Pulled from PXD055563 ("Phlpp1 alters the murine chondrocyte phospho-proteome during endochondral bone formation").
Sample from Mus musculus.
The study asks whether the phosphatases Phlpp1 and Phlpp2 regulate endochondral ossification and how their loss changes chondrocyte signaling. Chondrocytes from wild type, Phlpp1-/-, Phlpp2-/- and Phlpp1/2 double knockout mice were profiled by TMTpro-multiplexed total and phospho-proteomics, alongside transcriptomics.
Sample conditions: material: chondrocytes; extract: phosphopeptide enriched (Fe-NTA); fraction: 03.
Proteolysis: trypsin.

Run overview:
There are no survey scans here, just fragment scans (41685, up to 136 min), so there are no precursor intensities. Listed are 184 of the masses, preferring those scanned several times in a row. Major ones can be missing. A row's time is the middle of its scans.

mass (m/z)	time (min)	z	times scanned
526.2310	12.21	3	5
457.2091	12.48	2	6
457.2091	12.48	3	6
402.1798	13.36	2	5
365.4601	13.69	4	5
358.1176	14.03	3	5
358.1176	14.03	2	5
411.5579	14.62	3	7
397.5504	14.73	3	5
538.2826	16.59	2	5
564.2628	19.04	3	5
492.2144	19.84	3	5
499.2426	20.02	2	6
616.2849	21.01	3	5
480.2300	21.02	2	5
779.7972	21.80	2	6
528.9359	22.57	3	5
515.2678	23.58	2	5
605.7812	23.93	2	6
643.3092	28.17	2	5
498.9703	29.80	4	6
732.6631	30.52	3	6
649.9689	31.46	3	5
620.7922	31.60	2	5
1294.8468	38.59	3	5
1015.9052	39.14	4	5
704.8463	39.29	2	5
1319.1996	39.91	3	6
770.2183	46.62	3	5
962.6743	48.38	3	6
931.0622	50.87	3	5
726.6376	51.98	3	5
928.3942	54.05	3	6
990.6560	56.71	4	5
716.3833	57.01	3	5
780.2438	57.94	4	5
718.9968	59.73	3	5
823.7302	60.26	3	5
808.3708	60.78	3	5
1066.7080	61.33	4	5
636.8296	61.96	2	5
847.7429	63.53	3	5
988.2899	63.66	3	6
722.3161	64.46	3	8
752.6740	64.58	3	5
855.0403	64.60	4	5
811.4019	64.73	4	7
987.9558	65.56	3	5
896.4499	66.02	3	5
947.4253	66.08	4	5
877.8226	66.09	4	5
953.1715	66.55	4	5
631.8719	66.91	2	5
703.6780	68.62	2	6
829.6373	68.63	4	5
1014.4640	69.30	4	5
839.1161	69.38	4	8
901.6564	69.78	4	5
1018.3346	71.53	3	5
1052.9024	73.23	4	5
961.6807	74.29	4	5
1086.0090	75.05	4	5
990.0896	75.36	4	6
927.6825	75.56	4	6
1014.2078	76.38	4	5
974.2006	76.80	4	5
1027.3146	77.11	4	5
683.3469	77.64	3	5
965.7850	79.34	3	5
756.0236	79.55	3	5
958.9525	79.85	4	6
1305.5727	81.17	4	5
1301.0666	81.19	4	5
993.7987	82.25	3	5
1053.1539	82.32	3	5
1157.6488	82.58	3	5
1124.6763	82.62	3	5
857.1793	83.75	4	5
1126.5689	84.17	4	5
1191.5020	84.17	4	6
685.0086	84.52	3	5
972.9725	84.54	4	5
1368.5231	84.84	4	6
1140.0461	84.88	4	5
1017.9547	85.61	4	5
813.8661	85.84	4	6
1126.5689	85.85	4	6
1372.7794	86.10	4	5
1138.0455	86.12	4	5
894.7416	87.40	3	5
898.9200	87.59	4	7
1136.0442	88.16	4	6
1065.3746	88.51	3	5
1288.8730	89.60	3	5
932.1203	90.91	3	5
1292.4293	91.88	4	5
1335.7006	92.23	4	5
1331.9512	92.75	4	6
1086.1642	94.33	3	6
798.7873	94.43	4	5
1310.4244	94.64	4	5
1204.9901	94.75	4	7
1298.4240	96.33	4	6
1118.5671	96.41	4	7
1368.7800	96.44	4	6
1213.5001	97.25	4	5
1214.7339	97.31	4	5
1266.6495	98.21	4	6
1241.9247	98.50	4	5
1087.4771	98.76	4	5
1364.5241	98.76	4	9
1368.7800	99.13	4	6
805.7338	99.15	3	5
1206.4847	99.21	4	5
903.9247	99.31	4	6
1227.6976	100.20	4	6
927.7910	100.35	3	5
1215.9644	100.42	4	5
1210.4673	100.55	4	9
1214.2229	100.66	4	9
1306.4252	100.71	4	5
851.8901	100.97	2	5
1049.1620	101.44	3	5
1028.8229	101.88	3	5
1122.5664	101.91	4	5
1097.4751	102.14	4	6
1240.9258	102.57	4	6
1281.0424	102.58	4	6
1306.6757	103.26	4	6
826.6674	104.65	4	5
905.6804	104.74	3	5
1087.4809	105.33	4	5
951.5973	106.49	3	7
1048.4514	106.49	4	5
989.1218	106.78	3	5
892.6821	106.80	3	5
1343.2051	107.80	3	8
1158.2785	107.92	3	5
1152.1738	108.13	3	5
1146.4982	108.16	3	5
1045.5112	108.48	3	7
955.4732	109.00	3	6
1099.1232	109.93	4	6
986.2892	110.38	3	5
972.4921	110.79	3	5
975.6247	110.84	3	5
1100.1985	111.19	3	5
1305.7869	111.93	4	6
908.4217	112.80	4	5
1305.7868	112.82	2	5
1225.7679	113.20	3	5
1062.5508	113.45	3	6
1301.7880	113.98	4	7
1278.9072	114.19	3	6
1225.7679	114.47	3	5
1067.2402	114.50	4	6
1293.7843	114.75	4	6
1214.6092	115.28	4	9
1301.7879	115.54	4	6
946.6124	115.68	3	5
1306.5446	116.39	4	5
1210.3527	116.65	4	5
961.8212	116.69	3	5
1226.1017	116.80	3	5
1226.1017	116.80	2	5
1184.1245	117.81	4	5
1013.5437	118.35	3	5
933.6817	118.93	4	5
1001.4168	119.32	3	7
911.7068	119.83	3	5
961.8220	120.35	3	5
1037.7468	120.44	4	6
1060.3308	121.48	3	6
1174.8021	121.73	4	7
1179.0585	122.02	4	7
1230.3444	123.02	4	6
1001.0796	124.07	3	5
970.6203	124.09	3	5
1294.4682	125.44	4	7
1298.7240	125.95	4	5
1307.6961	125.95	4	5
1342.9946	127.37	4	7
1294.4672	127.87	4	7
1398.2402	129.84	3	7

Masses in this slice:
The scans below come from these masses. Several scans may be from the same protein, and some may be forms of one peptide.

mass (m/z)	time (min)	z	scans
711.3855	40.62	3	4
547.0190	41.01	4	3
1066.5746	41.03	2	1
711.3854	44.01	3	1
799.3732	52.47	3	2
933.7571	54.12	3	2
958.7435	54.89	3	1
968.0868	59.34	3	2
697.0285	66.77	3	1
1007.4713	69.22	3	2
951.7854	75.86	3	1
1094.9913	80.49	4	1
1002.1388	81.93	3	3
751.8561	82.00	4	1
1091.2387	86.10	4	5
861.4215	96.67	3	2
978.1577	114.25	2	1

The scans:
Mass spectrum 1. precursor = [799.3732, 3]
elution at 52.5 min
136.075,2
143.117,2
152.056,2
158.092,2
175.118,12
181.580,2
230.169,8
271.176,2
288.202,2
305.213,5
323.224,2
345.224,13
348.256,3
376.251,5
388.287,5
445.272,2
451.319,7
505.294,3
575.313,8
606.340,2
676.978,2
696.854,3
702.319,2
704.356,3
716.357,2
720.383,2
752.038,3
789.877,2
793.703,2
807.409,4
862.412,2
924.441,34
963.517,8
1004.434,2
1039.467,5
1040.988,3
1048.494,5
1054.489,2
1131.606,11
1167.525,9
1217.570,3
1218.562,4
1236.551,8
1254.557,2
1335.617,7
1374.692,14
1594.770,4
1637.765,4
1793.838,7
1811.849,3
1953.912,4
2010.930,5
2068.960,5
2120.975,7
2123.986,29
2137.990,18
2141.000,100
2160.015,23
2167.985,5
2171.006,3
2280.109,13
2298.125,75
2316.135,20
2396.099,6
Candidates: {"[+304.2071]-AETNSRVS[+79.9663]GADGYETEGIR": 0.99}
Peak assignments: 924.441 (y8); 1374.692 (b11-H3PO4); 345.224 (y3); 175.118 (y1); 1131.606 (b8-H3PO4); 1167.525 (y11); 1236.551 (y12-H3PO4); 963.517 (b6); 575.313 (y5); 1793.838 (y17-H3PO4); 1335.617 (y13-H3PO4); 2396.099 (p); 305.213 (tag ion); 2010.930 (b17-H3PO4); 1039.467 (y9); 376.251 (b1); 1594.770 (b13-H3PO4); 1953.912 (b16-H3PO4); 807.409 (b5); 704.356 (y6); 505.294 (b2); 348.256 (a1); 136.075 (imm. Y); 158.092 (y1-NH3); 862.412 (b14-H3PO4^2); 789.877 (y15-H3PO4^2); 720.383 (b4); 271.176 (y2-NH3); 793.703 (p-NH3^3); 716.357 (b12-H3PO4^2); 288.202 (y2); 606.340 (b3)

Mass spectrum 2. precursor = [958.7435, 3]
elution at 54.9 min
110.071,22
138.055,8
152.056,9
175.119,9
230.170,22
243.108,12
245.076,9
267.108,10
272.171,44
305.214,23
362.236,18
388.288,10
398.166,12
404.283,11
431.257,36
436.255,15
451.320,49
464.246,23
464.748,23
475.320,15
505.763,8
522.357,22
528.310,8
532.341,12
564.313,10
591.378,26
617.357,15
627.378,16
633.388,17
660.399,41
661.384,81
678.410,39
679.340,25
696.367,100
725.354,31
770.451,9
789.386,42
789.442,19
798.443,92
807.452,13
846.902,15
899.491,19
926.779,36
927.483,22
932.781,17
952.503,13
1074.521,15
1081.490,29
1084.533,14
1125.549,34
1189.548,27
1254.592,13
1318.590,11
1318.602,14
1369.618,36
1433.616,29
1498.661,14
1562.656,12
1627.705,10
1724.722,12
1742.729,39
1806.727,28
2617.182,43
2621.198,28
Candidates: {"[+304.2071]-GLGEHEM[+15.9949]DEDEEDYESS[+79.9663]AK[+304.2071]": 0.95, "[+304.2071]-GLGEHEM[+15.9949]DEDEEDYES[+79.9663]SAK[+304.2071]": 0.05}
The peaks do not settle the modification site.
Peak assignments for the leading candidate: 798.443 (b5); 661.384 (b4); 451.320 (y1); 678.410 (y4-H3PO4); 1742.729 (b13-CH4SO); 1369.618 (b10-CH4SO); 1125.549 (b8-CH4SO); 1433.616 (b10); 1806.727 (b13); 1189.548 (b8); 591.378 (y3-H3PO4); 464.748 (b6^2 M+1); 305.214 (tag ion); 464.246 (b6^2); 522.357 (y2); 110.071 (imm. H); 927.483 (b6); 899.491 (a6); 362.236 (b1); 633.388 (a4); 1074.521 (b7); 475.320 (b2); 1498.661 (b11-CH4SO); 1254.592 (b9-CH4SO); 807.452 (y5-H3PO4); 532.341 (b3); 1562.656 (b11); 1318.590 (b9); 1627.705 (b12-CH4SO); 770.451 (a5)

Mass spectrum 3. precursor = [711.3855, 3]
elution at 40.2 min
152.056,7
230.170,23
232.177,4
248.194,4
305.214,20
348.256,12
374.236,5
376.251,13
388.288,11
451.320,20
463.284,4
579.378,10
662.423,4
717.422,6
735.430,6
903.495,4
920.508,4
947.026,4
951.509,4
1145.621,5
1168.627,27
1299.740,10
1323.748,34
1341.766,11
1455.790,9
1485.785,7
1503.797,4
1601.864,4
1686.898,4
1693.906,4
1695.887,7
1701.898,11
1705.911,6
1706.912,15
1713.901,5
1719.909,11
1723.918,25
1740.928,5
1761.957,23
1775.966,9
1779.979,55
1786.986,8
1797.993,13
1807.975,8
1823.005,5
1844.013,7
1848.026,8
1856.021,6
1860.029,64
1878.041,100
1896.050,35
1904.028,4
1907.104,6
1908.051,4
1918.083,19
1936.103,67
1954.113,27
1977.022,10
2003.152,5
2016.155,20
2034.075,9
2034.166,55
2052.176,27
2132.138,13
Candidates: {"[+304.2071]-ASTSK[+304.2071]SESS[+79.9663]QK[+304.2071]": 0.55, "[+304.2071]-ASTSK[+304.2071]SES[+79.9663]SQK[+304.2071]": 0.35}
The peaks do not settle the modification site.
Peak assignments for the leading candidate: 451.320 (y1); 305.214 (tag ion); 376.251 (b1); 2132.138 (p); 348.256 (a1); 1299.740 (b7); 579.378 (y2); 1455.790 (b9-H3PO4); 735.430 (y4-H3PO4); 463.284 (b2); 951.509 (y6-H3PO4)

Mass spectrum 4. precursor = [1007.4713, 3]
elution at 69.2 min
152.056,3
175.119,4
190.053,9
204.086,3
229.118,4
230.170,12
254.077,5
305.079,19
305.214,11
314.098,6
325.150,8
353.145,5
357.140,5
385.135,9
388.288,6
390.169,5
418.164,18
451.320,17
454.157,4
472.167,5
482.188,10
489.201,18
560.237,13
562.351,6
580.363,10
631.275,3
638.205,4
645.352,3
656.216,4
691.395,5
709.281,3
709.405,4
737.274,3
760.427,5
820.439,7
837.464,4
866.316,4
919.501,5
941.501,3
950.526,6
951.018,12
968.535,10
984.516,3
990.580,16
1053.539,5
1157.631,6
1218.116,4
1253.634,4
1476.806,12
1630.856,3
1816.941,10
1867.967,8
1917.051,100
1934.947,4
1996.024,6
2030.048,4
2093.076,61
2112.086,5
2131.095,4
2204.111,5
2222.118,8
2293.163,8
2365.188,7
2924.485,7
Candidates: {"[+42.0106]-M[+15.9949]DLAAAAEPGAGS[+79.9663]QHPEVRDEVAEK[+304.2071]": 0.90}
Peak assignments: 305.079 (b2); 418.164 (b3); 489.201 (b4); 451.320 (y1); 560.237 (b5); 305.214 (tag ion); 580.363 (y2); 190.053 (b1); 562.351 (y2-H2O); 390.169 (a3); 631.275 (b6)

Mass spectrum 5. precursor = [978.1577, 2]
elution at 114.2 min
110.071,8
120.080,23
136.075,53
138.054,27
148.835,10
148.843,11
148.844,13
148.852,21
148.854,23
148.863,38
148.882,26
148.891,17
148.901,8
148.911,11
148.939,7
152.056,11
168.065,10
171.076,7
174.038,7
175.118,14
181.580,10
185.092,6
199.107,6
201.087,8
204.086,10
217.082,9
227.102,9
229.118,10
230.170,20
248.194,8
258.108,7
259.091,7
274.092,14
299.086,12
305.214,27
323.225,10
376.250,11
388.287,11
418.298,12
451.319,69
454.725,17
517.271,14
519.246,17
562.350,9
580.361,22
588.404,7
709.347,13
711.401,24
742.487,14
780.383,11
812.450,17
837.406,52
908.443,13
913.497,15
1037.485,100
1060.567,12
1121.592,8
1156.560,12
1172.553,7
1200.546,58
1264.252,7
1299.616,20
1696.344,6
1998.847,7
Candidates: no reliable match

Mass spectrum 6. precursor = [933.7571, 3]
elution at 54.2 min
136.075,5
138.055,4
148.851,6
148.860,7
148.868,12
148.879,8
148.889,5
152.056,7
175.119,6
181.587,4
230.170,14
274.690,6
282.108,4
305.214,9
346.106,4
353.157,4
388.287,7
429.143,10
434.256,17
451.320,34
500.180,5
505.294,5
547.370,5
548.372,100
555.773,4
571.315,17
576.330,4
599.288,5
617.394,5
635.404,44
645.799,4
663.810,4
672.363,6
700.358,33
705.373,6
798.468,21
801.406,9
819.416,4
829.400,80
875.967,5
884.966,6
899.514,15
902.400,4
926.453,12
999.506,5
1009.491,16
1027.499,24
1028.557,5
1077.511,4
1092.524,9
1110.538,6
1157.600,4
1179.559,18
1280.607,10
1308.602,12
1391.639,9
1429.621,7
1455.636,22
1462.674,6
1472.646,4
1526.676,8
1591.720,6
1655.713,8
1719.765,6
Candidates: {"[+304.2071]-EHEEPTT[+79.9663]SEM[+15.9949]AEETYSPK[+304.2071]": 0.65, "[+304.2071]-EHEEPTTS[+79.9663]EM[+15.9949]AEETYSPK[+304.2071]": 0.30}
The peaks do not settle the modification site.
Peak assignments for the leading candidate: 548.372 (y2); 829.400 (b4); 635.404 (y3); 451.320 (y1); 700.358 (b3); 1027.499 (b6); 798.468 (y4); 571.315 (b2); 434.256 (b1); 1009.491 (b6-H2O); 899.514 (y5); 926.453 (b5); 801.406 (a4); 305.214 (tag ion); 1110.538 (b7-H3PO4); 274.690 (y2^2); 672.363 (a3); 136.075 (imm. Y); 1028.557 (y6); 599.288 (b8-H3PO4^2); 999.506 (a6); 617.394 (y3-H2O); 555.773 (b7-H3PO4^2); 1157.600 (y7); 663.810 (b9-H3PO4^2)

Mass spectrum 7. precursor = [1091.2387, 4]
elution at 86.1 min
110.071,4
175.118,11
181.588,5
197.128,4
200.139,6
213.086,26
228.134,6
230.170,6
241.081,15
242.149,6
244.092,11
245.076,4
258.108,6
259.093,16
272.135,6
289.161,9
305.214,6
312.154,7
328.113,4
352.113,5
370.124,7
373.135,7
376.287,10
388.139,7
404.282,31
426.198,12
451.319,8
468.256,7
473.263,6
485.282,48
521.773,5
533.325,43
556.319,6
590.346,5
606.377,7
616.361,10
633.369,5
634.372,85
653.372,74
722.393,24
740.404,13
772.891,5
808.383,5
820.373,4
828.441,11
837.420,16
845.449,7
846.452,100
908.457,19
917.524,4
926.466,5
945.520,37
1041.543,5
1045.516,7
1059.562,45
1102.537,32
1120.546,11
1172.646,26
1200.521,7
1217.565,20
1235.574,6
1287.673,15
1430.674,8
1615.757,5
Candidates: {"[+304.2071]-VETPDVNLDQEEEIQMET[+79.9663]DEGQGGVN[+0.9840]GHADSPAPVNR": 0.65, "[+304.2071]-VETPDVNLDQEEEIQ[+0.9840]MET[+79.9663]DEGQGGVNGHADSPAPVNR": 0.10, "[+304.2071]-VETPDVNLDQEEEIQMETDEGQGGVNGHADS[+79.9663]PAPVNR selected as M+1": 0.05}
Peak assignments for the leading candidate: 846.452 (b5); 634.372 (b3); 653.372 (y6); 485.282 (y4); 1059.562 (b7); 533.325 (b2); 945.520 (b6); 1102.537 (y11-H2O); 404.282 (b1); 1172.646 (b8); 213.086 (int PD); 722.393 (y7-H2O); 1217.565 (y12-H2O); 908.457 (y9-H2O); 837.420 (y8-H2O); 259.093 (int EE); 1287.673 (b9); 241.081 (int EE-H2O); 740.404 (y7); 426.198 (int PDVN); 175.118 (y1); 244.092 (int DQ); 1120.546 (y11); 828.441 (b5-H2O); 616.361 (b3-H2O); 376.287 (a1); 289.161 (y2); 1430.674 (y15-H2O); 1045.516 (y10-H2O); 373.135 (int DQE); 606.377 (a3); 468.256 (y4-NH3); 312.154 (int PDV); 305.214 (tag ion); 242.149 (int IQ); 228.134 (int NL); 258.108 (int QE); 272.135 (y2-NH3); 1235.574 (y12); 556.319 (y5); 200.139 (int NL-CO); 926.466 (y9); 1041.543 (b7-H2O); 808.383 (y17-H2O^2); 1615.757 (y17-H2O); 917.524 (a6); 245.076 (int DE); 110.071 (imm. H); 197.128 (int PV)

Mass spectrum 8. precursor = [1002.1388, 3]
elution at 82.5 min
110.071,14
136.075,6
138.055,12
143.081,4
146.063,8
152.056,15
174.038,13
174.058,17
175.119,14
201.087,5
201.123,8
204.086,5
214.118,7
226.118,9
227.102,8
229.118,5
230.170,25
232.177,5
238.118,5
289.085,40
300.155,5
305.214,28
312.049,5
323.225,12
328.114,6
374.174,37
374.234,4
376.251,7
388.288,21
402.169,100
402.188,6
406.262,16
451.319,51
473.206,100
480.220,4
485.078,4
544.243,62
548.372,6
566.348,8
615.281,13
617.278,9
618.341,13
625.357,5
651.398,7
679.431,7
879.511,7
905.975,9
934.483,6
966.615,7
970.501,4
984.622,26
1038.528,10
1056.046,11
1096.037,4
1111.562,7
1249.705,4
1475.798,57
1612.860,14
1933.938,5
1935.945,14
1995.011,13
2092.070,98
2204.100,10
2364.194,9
Compared with scan 4, the neutral mass is about 16.00 Da lighter. The peaks in common include that scan's y1. Moved by the same mass: that scan's b1 to 174.058, b2 to 289.085, b3 to 402.169, b4 to 473.206, b5 to 544.243.
Candidates: {"[+42.0106]-MDLAAAAEPGAGS[+79.9663]QHPEVRDEVAEK[+304.2071]": 0.99}
Peak assignments: 473.206 (b4); 402.169 (b3); 2092.070 (y17-H3PO4); 544.243 (b5); 1475.798 (y10); 451.319 (y1); 289.085 (b2); 374.174 (a3); 305.214 (tag ion); 174.058 (b1); 1612.860 (y11); 110.071 (imm. H); 1995.011 (y16-H3PO4); 615.281 (b6); 226.118 (int PGA); 201.123 (int DL-CO); 227.102 (int EP); 146.063 (a1); 651.398 (y3); 879.511 (y5); 214.118 (int AAA); 229.118 (int DL); 625.357 (y8^2); 300.155 (int DLA); 201.087 (int AE); 143.081 (int AA); 1249.705 (y8)

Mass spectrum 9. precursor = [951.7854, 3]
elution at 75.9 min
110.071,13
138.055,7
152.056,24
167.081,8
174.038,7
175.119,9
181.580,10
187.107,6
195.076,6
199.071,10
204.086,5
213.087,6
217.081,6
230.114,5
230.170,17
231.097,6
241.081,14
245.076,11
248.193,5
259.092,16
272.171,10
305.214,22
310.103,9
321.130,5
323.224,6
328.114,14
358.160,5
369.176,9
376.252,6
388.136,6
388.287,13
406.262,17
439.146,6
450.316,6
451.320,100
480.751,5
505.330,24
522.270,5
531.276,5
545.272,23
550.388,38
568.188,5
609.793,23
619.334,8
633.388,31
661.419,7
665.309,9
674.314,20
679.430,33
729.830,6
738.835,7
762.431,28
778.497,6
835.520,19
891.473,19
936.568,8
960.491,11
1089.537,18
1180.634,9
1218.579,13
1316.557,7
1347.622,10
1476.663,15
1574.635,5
Candidates: {"[+304.2071]-TVQEES[+79.9663]EEEEVDETGVEVK[+304.2071]": 0.99}
Peak assignments: 451.320 (y1); 550.388 (y2); 679.430 (y3); 633.388 (b3); 762.431 (b4); 505.330 (b2); 305.214 (tag ion); 835.520 (y5); 891.473 (b5); 1089.537 (b7-H3PO4); 406.262 (b1); 259.092 (int EE); 1476.663 (b10-H3PO4); 241.081 (int EE-H2O); 1218.579 (b8-H3PO4); 245.076 (int DE); 960.491 (b6-H3PO4); 1347.622 (b9-H3PO4); 1180.634 (y8); 936.568 (y6); 1316.557 (b8); 661.419 (y3-H2O); 217.081 (int DE-CO); 388.136 (int EEE); 213.087 (int ET-H2O); 778.497 (y4); 231.097 (int ET); 358.160 (int EEV); 1574.635 (b10)

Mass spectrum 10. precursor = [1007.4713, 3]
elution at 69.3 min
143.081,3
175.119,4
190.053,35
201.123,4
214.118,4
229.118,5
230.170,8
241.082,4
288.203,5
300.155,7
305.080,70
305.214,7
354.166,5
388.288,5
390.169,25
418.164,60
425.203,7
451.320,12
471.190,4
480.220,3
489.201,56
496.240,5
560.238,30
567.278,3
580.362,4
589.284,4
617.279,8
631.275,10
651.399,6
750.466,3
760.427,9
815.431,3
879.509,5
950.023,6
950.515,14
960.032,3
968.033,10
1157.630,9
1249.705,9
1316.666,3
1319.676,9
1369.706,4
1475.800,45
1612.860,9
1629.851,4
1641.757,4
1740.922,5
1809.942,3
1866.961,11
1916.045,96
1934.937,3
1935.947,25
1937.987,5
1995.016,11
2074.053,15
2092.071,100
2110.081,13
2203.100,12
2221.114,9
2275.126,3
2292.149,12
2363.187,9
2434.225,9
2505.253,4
Same precursor as scan 4 and at about the same time. Shared peaks include that scan's b1, b2, b3, b4, b5, b6, y1 and y2.
Candidates: {"[+42.0106]-M[+15.9949]DLAAAAEPGAGS[+79.9663]QHPEVRDEVAEK[+304.2071]": 0.99}
Peak assignments: 2092.071 (y17-H3PO4); 305.080 (b2); 418.164 (b3); 489.201 (b4); 1475.800 (y10); 190.053 (b1); 560.238 (b5); 390.169 (a3); 2292.149 (y19-H3PO4); 451.320 (y1); 1866.961 (y14-H3PO4); 1995.016 (y16-H3PO4); 631.275 (b6); 2434.225 (y21-H3PO4); 1249.705 (y8); 1612.860 (y11); 2363.187 (y20-H3PO4); 2221.114 (y18-H3PO4); 300.155 (int DLA); 305.214 (tag ion); 425.203 (b4-CH4SO); 651.399 (y3); 496.240 (b5-CH4SO); 1937.987 (y15-H3PO4); 354.166 (b3-CH4SO); 1740.922 (y12); 229.118 (int DL); 879.509 (y5); 201.123 (int DL-CO); 471.190 (b4-H2O); 580.362 (y2); 241.082 (b2-CH4SO); 214.118 (int AAA); 2505.253 (y22-H3PO4); 750.466 (y4); 1809.942 (y13-H3PO4); 567.278 (b6-CH4SO); 143.081 (int AA)

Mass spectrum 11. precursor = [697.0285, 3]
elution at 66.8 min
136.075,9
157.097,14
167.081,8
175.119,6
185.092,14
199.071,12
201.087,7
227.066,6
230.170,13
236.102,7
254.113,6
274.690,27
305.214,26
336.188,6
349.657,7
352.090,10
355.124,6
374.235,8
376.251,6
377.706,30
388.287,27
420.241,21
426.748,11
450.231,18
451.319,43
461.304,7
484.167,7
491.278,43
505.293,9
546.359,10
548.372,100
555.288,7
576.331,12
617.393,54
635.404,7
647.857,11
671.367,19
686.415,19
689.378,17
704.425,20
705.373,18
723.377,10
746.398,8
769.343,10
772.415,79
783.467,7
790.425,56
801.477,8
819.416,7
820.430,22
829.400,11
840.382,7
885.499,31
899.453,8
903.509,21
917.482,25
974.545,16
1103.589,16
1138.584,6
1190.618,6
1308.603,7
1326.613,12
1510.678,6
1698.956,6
Candidates: {"[+304.2071]-DAPTTLAESPSS[+79.9663]PK[+304.2071]": 0.50, "[+304.2071]-DAPTTLAESPS[+79.9663]SPK[+304.2071]": 0.45}
The peaks do not settle the modification site.
Peak assignments for the leading candidate: 548.372 (y2); 772.415 (b5-H2O); 790.425 (b5); 617.393 (y3-H3PO4); 491.278 (b2); 451.319 (y1); 885.499 (b6-H2O); 274.690 (y2^2); 305.214 (tag ion); 903.509 (b6); 420.241 (b1); 704.425 (y4-H3PO4); 671.367 (b4-H2O); 450.231 (y5^2); 689.378 (b4); 974.545 (b7); 1103.589 (b8); 185.092 (int SP); 157.097 (int SP-CO); 352.090 (int PSS[+79.9663]); 801.477 (y5-H3PO4); 167.081 (int SP-H2O); 899.453 (y5); 201.087 (int AE); 1190.618 (b9)

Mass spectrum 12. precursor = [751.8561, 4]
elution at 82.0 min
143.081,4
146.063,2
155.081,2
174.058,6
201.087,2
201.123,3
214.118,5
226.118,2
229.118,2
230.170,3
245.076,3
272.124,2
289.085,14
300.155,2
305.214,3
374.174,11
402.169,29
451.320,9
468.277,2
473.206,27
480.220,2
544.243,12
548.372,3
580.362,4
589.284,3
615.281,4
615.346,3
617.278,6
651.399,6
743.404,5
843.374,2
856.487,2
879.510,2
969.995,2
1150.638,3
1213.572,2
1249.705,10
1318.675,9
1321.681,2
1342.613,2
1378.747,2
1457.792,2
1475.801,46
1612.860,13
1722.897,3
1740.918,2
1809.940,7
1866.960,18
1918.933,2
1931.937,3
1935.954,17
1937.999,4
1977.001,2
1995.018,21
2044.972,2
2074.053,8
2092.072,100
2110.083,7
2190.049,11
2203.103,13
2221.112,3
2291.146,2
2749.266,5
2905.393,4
Same neutral mass as scan 8, at another charge and at about the same time. Recurring here: that scan's b5, b6, y1, y3, y5, y8, y10 and y11.
Candidates: {"[+42.0106]-MDLAAAAEPGAGS[+79.9663]QHPEVRDEVAEK[+304.2071]": 0.99}
Peak assignments: 2092.072 (y17-H3PO4); 1475.801 (y10); 402.169 (b3); 473.206 (b4); 1995.018 (y16-H3PO4); 1866.960 (y14-H3PO4); 289.085 (b2); 1612.860 (y11); 544.243 (b5); 374.174 (a3); 2190.049 (y17); 1249.705 (y8); 451.320 (y1); 1809.940 (y13-H3PO4); 651.399 (y3); 174.058 (b1); 214.118 (int AAA); 615.281 (b6); 143.081 (int AA); 1937.999 (y15-H3PO4); 580.362 (y2); 1150.638 (y7); 201.123 (int DL-CO); 245.076 (int DE); 2221.112 (y18-H3PO4); 305.214 (tag ion); 1722.897 (y12-H2O); 155.081 (int PG); 201.087 (int AE); 226.118 (int PGA); 1740.918 (y12); 1378.747 (y9); 272.124 (int AAE); 229.118 (int DL); 146.063 (a1); 300.155 (int DLA); 879.510 (y5); 1457.792 (y10-H2O)

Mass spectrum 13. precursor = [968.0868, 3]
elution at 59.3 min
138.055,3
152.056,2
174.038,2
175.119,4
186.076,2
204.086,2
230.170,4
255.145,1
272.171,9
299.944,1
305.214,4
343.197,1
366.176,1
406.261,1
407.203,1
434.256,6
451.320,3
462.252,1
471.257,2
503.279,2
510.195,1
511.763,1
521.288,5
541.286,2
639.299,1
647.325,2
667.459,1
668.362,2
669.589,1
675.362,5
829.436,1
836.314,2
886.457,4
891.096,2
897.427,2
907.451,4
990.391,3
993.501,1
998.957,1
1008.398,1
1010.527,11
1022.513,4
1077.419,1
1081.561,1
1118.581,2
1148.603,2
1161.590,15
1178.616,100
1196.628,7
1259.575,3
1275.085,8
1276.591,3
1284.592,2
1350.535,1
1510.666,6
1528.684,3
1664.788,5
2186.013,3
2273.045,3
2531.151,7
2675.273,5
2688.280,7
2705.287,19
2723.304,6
Candidates: {"[+304.2071]-ESPGPGGSS[+79.9663]GGQEDPAS[+79.9663]QQWARPR": 0.55, "[+304.2071]-ESPGPGGS[+79.9663]SGGQEDPAS[+79.9663]QQWARPR": 0.45}
The peaks do not settle the modification site.
Peak assignments for the leading candidate: 1178.616 (y10-H3PO4); 1010.527 (y8-H3PO4); 272.171 (y2); 434.256 (b1); 675.362 (b4); 521.288 (b2); 1664.788 (y15-H3PO4); 886.457 (b7); 175.119 (y1); 305.214 (tag ion); 1528.684 (b14-H3PO4); 1259.575 (y10-NH3); 1276.591 (y10); 471.257 (y7^2); 647.325 (y11-H3PO4^2); 668.362 (y5-NH3); 541.286 (y9-H3PO4^2); 503.279 (b2-H2O); 255.145 (y2-NH3); 406.261 (a1); 343.197 (y5^2); 366.176 (int PGPGG); 1081.561 (y9-H3PO4); 829.436 (b6)

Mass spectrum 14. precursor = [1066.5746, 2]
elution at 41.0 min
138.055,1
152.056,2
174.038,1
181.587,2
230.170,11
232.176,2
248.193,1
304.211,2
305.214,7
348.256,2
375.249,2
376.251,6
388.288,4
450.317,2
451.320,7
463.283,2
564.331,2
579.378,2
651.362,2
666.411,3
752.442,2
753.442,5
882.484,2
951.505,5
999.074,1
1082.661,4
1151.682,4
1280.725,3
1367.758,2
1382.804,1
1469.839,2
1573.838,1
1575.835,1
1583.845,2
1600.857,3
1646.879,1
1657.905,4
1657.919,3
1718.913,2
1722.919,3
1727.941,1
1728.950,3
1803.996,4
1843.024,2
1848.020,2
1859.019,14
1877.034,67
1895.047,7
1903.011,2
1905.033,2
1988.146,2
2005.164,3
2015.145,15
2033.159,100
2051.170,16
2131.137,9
Candidates: {"[+304.2071]-ASTSK[+304.2071]S[+79.9663]ESSQK[+304.2071]": 0.90}
Peak assignments: 305.214 (tag ion); 451.320 (y1); 376.251 (b1); 951.505 (y6-H3PO4); 753.442 (y4); 666.411 (y3); 348.256 (a1); 882.484 (y5); 564.331 (b3); 579.378 (y2); 1583.845 (b10-H3PO4); 463.283 (b2); 651.362 (b4)

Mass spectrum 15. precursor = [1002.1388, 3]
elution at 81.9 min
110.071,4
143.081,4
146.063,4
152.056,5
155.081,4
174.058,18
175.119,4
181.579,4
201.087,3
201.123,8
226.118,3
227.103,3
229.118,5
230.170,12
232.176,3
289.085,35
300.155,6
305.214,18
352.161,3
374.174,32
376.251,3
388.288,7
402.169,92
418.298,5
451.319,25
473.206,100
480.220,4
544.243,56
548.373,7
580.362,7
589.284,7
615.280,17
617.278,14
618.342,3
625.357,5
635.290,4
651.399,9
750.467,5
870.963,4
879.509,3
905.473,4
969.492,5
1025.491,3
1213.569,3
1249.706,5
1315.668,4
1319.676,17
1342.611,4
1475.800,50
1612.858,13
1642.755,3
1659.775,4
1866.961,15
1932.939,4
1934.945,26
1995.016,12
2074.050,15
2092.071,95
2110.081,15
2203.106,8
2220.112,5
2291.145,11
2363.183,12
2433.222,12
Same precursor as scan 8. Recurring here: scan 8's b6, y1, y3, y5, y8, y8^2, y10 and y11.
Candidates: {"[+42.0106]-MDLAAAAEPGAGS[+79.9663]QHPEVRDEVAEK[+304.2071]": 0.99}
Peak assignments: 473.206 (b4); 2092.071 (y17-H3PO4); 402.169 (b3); 544.243 (b5); 1475.800 (y10); 289.085 (b2); 374.174 (a3); 451.319 (y1); 305.214 (tag ion); 174.058 (b1); 615.280 (b6); 1866.961 (y14-H3PO4); 1612.858 (y11); 1995.016 (y16-H3PO4); 2363.183 (y20-H3PO4); 651.399 (y3); 201.123 (int DL-CO); 580.362 (y2); 300.155 (int DLA); 1249.706 (y8); 750.467 (y4); 229.118 (int DL); 625.357 (y8^2); 143.081 (int AA); 905.473 (y13-H3PO4^2); 146.063 (a1); 870.963 (y12^2); 155.081 (int PG); 110.071 (imm. H); 879.509 (y5); 201.087 (int AE); 227.103 (int EP); 226.118 (int PGA)

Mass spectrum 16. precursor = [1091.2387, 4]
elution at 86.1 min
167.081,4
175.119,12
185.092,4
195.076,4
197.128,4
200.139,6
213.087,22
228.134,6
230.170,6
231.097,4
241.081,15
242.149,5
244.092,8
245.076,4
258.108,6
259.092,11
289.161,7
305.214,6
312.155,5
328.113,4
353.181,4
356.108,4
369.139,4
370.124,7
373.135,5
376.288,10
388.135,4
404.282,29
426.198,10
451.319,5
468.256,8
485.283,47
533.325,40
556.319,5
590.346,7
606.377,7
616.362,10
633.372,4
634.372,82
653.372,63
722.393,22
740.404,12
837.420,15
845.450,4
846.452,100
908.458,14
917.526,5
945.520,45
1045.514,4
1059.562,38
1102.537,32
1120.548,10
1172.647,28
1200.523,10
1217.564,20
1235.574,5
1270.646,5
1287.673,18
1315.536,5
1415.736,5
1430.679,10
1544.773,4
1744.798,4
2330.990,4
Candidates: {"[+304.2071]-VETPDVNLDQEEEIQMETDEGQGGVN[+0.9840]GHADS[+79.9663]PAPVNR": 0.90}
Peak assignments: 846.452 (b5); 634.372 (b3); 653.372 (y6); 485.283 (y4); 945.520 (b6); 533.325 (b2); 1059.562 (b7); 1102.537 (y11-H3PO4); 404.282 (b1); 1172.647 (b8); 213.087 (int PD); 722.393 (y7-H3PO4); 1217.564 (y12-H3PO4); 1287.673 (b9); 837.420 (y8-H3PO4); 241.081 (int EE-H2O); 908.458 (y9-H3PO4); 175.119 (y1); 259.092 (int EE); 376.288 (a1); 426.198 (int PDVN); 1200.523 (y11); 1430.679 (y15-H3PO4); 616.362 (b3-H2O); 468.256 (y4-NH3); 244.092 (int DQ); 606.377 (a3); 289.161 (y2); 370.124 (int EEE-H2O); 305.214 (tag ion); 228.134 (int NL); 258.108 (int QE); 200.139 (int NL-CO); 373.135 (int DQE); 1270.646 (b9-NH3); 242.149 (int IQ); 556.319 (y5); 917.526 (a6); 1315.536 (y12); 312.155 (int PDV); 1415.736 (b10); 1544.773 (b11); 1744.798 (y18-H3PO4); 185.092 (int PD-CO); 245.076 (int DE); 231.097 (int ET); 1045.514 (y10-H3PO4); 197.128 (int PV); 388.135 (int EEE)

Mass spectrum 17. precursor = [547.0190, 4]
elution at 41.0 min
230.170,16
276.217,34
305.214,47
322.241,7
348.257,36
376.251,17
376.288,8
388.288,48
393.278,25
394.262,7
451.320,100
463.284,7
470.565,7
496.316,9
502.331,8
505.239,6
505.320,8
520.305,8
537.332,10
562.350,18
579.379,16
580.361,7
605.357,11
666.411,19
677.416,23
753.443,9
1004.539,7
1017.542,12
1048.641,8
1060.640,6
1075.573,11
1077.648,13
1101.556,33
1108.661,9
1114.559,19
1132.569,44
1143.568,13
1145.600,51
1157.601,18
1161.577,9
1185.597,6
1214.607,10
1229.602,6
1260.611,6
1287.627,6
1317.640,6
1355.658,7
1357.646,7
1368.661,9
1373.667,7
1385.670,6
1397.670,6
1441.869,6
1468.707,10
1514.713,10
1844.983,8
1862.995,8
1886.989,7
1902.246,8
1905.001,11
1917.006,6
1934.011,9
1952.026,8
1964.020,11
Candidates: no reliable match

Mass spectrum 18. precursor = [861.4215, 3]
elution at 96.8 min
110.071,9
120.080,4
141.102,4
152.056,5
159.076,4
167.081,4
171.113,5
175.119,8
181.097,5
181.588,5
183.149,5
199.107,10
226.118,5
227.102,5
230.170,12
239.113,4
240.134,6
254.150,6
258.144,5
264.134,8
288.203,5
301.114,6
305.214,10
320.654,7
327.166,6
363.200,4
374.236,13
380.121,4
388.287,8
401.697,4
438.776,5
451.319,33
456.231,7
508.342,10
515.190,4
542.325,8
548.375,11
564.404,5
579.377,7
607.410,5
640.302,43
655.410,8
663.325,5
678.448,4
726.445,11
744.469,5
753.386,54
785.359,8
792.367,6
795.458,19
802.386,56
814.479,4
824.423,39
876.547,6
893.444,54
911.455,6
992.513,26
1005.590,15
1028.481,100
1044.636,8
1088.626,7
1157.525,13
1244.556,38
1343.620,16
Candidates: {"[+304.2071]-S[+79.9663]PALASVASAVSEPEPQC[+57.0215]ELR": 0.99}
Peak assignments: 1028.481 (y8); 802.386 (y6); 893.444 (b6-H2O); 753.386 (b4); 640.302 (b3); 824.423 (b5); 1244.556 (y10); 992.513 (b7-H2O); 1343.620 (y11); 1157.525 (y9); 726.445 (b5-H3PO4); 199.107 (int EP-CO); 305.214 (tag ion); 655.410 (b4-H3PO4); 175.119 (y1); 542.325 (b3-H3PO4); 785.359 (y6-NH3); 240.134 (int ASV-H2O); 911.455 (b6); 226.118 (int PQ); 227.102 (int EP); 288.203 (y2); 258.144 (int ASV); 171.113 (int VA); 401.697 (y6^2); 159.076 (int AS); 515.190 (int EPQC[+57.0215])

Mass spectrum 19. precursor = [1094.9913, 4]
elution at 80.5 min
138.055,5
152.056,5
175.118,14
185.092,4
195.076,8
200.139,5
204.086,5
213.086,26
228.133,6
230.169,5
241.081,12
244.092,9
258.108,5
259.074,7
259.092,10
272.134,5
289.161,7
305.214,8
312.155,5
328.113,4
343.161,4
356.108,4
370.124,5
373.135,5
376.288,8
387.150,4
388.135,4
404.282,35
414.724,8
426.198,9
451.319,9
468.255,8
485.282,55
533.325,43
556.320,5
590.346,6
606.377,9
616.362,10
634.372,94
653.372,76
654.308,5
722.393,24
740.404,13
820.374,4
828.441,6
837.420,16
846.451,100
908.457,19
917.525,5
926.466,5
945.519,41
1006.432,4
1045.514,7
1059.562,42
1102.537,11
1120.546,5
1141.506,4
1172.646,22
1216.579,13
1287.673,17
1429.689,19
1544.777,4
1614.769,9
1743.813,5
Compared with scan 16, this peptide measures about 15.01 Da heavier. Shared peaks include that scan's b8, b9, b11, y1, y2, y4, y5 and y6.
Candidates: {"[+304.2071]-VETPDVNLDQEEEIQM[+15.9949]ETDEGQGGVNGHADS[+79.9663]PAPVNR": 0.99}
Peak assignments: 846.451 (b5); 634.372 (b3); 653.372 (y6); 485.282 (y4); 533.325 (b2); 1059.562 (b7); 945.519 (b6); 404.282 (b1); 213.086 (int PD); 722.393 (y7-H3PO4); 1172.646 (b8); 908.457 (y9-H3PO4); 1429.689 (y15-H3PO4); 1287.673 (b9); 837.420 (y8-H3PO4); 175.118 (y1); 1216.579 (y12-H3PO4); 241.081 (int EE-H2O); 1102.537 (y11-H3PO4); 259.092 (int EE); 616.362 (b3-H2O); 426.198 (int PDVN); 1614.769 (y17-H3PO4); 244.092 (int DQ); 606.377 (a3); 305.214 (tag ion); 376.288 (a1); 468.255 (y4-NH3); 289.161 (y2); 1045.514 (y10-H3PO4); 228.133 (int NL); 828.441 (b5-H2O); 373.135 (int DQE); 1743.813 (y18-H3PO4); 312.155 (int PDV); 258.108 (int QE); 200.139 (int NL-CO); 556.320 (y5); 272.134 (y2-NH3); 370.124 (int EEE-H2O); 654.308 (int PDVNLD); 917.525 (a6); 1006.432 (y9); 1544.777 (b11); 388.135 (int EEE); 343.161 (int NLD); 820.374 (y7); 185.092 (int PD-CO); 387.150 (int QEE)

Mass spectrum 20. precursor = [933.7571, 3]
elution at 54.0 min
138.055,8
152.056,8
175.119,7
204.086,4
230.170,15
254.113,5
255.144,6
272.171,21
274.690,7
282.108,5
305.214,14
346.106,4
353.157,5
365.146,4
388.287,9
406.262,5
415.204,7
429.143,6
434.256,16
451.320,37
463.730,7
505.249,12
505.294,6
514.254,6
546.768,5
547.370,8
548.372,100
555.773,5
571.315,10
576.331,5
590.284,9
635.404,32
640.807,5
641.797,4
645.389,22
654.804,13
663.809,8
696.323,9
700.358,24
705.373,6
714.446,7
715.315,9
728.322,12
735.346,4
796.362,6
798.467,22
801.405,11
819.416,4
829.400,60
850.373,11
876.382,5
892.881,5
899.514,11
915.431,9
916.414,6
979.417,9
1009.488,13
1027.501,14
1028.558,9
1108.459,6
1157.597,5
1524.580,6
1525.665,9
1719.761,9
Candidates: {"[+304.2071]-EHEEPTT[+79.9663]SEM[+15.9949]AEETYSPK[+304.2071]": 0.70, "[+304.2071]-EHEEPTTS[+79.9663]EM[+15.9949]AEETYSPK[+304.2071]": 0.20, "[+304.2071]-EHEEPT[+79.9663]TSEM[+15.9949]AEETYSPK[+304.2071]": 0.05}
The peaks do not settle the modification site.
Peak assignments for the leading candidate: 548.372 (y2); 829.400 (b4); 451.320 (y1); 635.404 (y3); 700.358 (b3); 798.467 (y4); 434.256 (b1); 305.214 (tag ion); 1027.501 (b6); 1009.488 (b6-H2O); 505.249 (b6-H2O^2); 801.405 (a4); 899.514 (y5); 571.315 (b2); 1028.558 (y6); 663.809 (b9-H3PO4^2); 463.730 (b5^2); 415.204 (b4^2); 274.690 (y2^2); 514.254 (b6^2); 555.773 (b7-H3PO4^2); 406.262 (a1); 1157.597 (y7)

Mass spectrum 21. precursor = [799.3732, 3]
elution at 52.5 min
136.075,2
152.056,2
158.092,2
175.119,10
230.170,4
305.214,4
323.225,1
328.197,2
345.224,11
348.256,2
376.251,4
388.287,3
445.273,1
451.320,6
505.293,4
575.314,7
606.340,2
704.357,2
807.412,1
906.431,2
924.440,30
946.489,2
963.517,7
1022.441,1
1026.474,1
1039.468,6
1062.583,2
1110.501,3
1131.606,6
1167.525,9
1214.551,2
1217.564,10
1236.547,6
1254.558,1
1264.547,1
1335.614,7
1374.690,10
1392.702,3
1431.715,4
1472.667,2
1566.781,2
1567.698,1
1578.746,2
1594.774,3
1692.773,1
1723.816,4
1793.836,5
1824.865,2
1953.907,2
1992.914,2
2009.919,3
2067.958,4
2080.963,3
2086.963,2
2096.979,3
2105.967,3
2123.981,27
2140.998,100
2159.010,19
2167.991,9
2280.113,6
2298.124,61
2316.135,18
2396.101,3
The same precursor as scan 1 and at about the same time. The peaks in common include that scan's b6, y1, y3, y5, y6, y8, y9 and y11.
Candidates: {"[+304.2071]-AETNSRVS[+79.9663]GADGYETEGIR": 0.99}
Peak assignments: 924.440 (y8); 345.224 (y3); 1374.690 (b11-H3PO4); 175.119 (y1); 1167.525 (y11); 963.517 (b6); 575.314 (y5); 1335.614 (y13-H3PO4); 1236.547 (y12-H3PO4); 1131.606 (b8-H3PO4); 1039.468 (y9); 1793.836 (y17-H3PO4); 376.251 (b1); 305.214 (tag ion); 1723.816 (b14-H3PO4); 1431.715 (b12-H3PO4); 505.293 (b2); 1110.501 (y10); 1594.774 (b13-H3PO4); 2396.101 (p); 946.489 (b6-NH3); 328.197 (y3-NH3); 1062.583 (b7); 1953.907 (b16-H3PO4); 906.431 (y8-H2O); 348.256 (a1); 158.092 (y1-NH3); 1578.746 (y15-H3PO4); 136.075 (imm. Y); 1824.865 (b15-H3PO4); 606.340 (b3); 704.357 (y6); 1472.667 (b11); 1022.441 (y9-NH3); 807.412 (b5)

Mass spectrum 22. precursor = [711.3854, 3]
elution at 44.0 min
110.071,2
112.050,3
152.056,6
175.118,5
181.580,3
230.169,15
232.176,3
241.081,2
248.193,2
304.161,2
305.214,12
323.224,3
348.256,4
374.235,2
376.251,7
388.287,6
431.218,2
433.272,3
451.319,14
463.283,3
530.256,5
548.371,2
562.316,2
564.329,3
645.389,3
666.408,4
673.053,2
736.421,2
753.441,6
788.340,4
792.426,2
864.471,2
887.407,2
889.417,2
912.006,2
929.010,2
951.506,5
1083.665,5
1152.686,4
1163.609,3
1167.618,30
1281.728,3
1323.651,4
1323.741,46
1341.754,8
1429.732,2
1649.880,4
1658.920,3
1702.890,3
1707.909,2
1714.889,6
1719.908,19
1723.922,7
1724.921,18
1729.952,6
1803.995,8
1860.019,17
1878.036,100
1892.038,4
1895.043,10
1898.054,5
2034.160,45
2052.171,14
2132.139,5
The same neutral mass as scan 14, at another charge, but 3 min later. The peaks in common include scan 14's b1, b2, b3, y1, y3 and y4.
Candidates: {"[+304.2071]-ASTSK[+304.2071]S[+79.9663]ESSQK[+304.2071]": 0.85}
Peak assignments: 451.319 (y1); 305.214 (tag ion); 376.251 (b1); 753.441 (y4); 951.506 (y6-H3PO4); 2132.139 (p); 1083.665 (b5); 348.256 (a1); 666.408 (y3); 1152.686 (b6-H3PO4); 1658.920 (y10-H3PO4); 1281.728 (b7-H3PO4); 463.283 (b2); 564.329 (b3); 792.426 (b10-H3PO4^2); 864.471 (y5-H2O); 736.421 (y4-NH3)

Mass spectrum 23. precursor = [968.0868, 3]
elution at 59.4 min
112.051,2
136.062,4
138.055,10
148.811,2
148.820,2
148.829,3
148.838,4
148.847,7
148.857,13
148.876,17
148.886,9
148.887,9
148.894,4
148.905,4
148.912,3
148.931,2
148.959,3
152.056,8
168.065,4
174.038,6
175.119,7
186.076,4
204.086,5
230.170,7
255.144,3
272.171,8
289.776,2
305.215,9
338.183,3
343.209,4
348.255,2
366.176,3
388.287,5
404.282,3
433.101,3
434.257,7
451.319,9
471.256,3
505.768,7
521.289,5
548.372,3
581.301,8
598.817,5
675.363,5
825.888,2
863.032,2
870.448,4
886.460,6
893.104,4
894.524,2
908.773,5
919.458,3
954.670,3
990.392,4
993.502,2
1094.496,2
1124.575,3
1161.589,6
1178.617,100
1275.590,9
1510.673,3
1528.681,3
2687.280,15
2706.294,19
Candidates: {"[+304.2071]-ESPGPGGS[+79.9663]SGGQEDPAS[+79.9663]QQWARPR": 0.45, "[+304.2071]-ESPGPGGSS[+79.9663]GGQEDPAS[+79.9663]QQWARPR": 0.40}
The peaks do not settle the modification site.
Peak assignments for the leading candidate: 1178.617 (y10-H3PO4); 305.215 (tag ion); 272.171 (y2); 175.119 (y1); 505.768 (y8-H3PO4^2); 434.257 (b1); 886.460 (b7); 521.289 (b2); 675.363 (b4); 255.144 (y2-NH3); 1528.681 (b14-H3PO4); 366.176 (int PGPGG); 471.256 (y7^2)

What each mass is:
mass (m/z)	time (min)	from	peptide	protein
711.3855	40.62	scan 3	[+304.2071]-ASTSK[+304.2071]SESS[+79.9663]QK[+304.2071] (site uncertain)	Rps6
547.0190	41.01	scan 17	unassigned	-
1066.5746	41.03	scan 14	[+304.2071]-ASTSK[+304.2071]S[+79.9663]ESSQK[+304.2071]	Rps6
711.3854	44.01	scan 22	[+304.2071]-ASTSK[+304.2071]S[+79.9663]ESSQK[+304.2071]	Rps6
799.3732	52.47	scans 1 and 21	[+304.2071]-AETNSRVS[+79.9663]GADGYETEGIR	Mcm6
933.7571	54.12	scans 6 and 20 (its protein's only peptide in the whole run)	[+304.2071]-EHEEPTT[+79.9663]SEM[+15.9949]AEETYSPK[+304.2071] (site uncertain)	Igfbp5 (rests on one peptide)
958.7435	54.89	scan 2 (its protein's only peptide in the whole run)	[+304.2071]-GLGEHEM[+15.9949]DEDEEDYESS[+79.9663]AK[+304.2071] (site uncertain)	Lnpep (rests on one peptide)
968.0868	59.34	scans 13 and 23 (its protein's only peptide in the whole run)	[+304.2071]-ESPGPGGSS[+79.9663]GGQEDPAS[+79.9663]QQWARPR (site uncertain)	Fgfrl1 (rests on one peptide)
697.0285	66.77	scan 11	[+304.2071]-DAPTTLAESPSS[+79.9663]PK[+304.2071] (site uncertain)	Naca
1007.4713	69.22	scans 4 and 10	[+42.0106]-M[+15.9949]DLAAAAEPGAGS[+79.9663]QHPEVRDEVAEK[+304.2071]	Mcm6
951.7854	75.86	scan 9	[+304.2071]-TVQEES[+79.9663]EEEEVDETGVEVK[+304.2071]	Naca
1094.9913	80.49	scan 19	[+304.2071]-VETPDVNLDQEEEIQM[+15.9949]ETDEGQGGVNGHADS[+79.9663]PAPVNR	Mcm6
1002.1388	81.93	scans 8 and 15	[+42.0106]-MDLAAAAEPGAGS[+79.9663]QHPEVRDEVAEK[+304.2071]	Mcm6
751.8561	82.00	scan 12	[+42.0106]-MDLAAAAEPGAGS[+79.9663]QHPEVRDEVAEK[+304.2071]	Mcm6
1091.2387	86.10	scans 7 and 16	[+304.2071]-VETPDVNLDQEEEIQMETDEGQGGVN[+0.9840]GHADS[+79.9663]PAPVNR	Mcm6
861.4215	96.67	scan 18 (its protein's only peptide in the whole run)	[+304.2071]-S[+79.9663]PALASVASAVSEPEPQC[+57.0215]ELR	Fam8a1 (rests on one peptide)
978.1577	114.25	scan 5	unassigned	-

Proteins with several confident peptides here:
- Scans 1, 4, 8, 10, 12, 15, 16, 19 and 21: 3 peptides of DNA replication licensing factor MCM6 (Mcm6, P97311). These scans cover residues 1-25, 264-282 and 659-695 of its 821 residues. Scan 7 may belong here too.
- Scans 9 and 11: 2 peptides of Nascent polypeptide-associated complex subunit alpha, muscle-specific form (Naca, P70670). These scans cover residues 1481-1494 and 2133-2151 of its 2187 residues.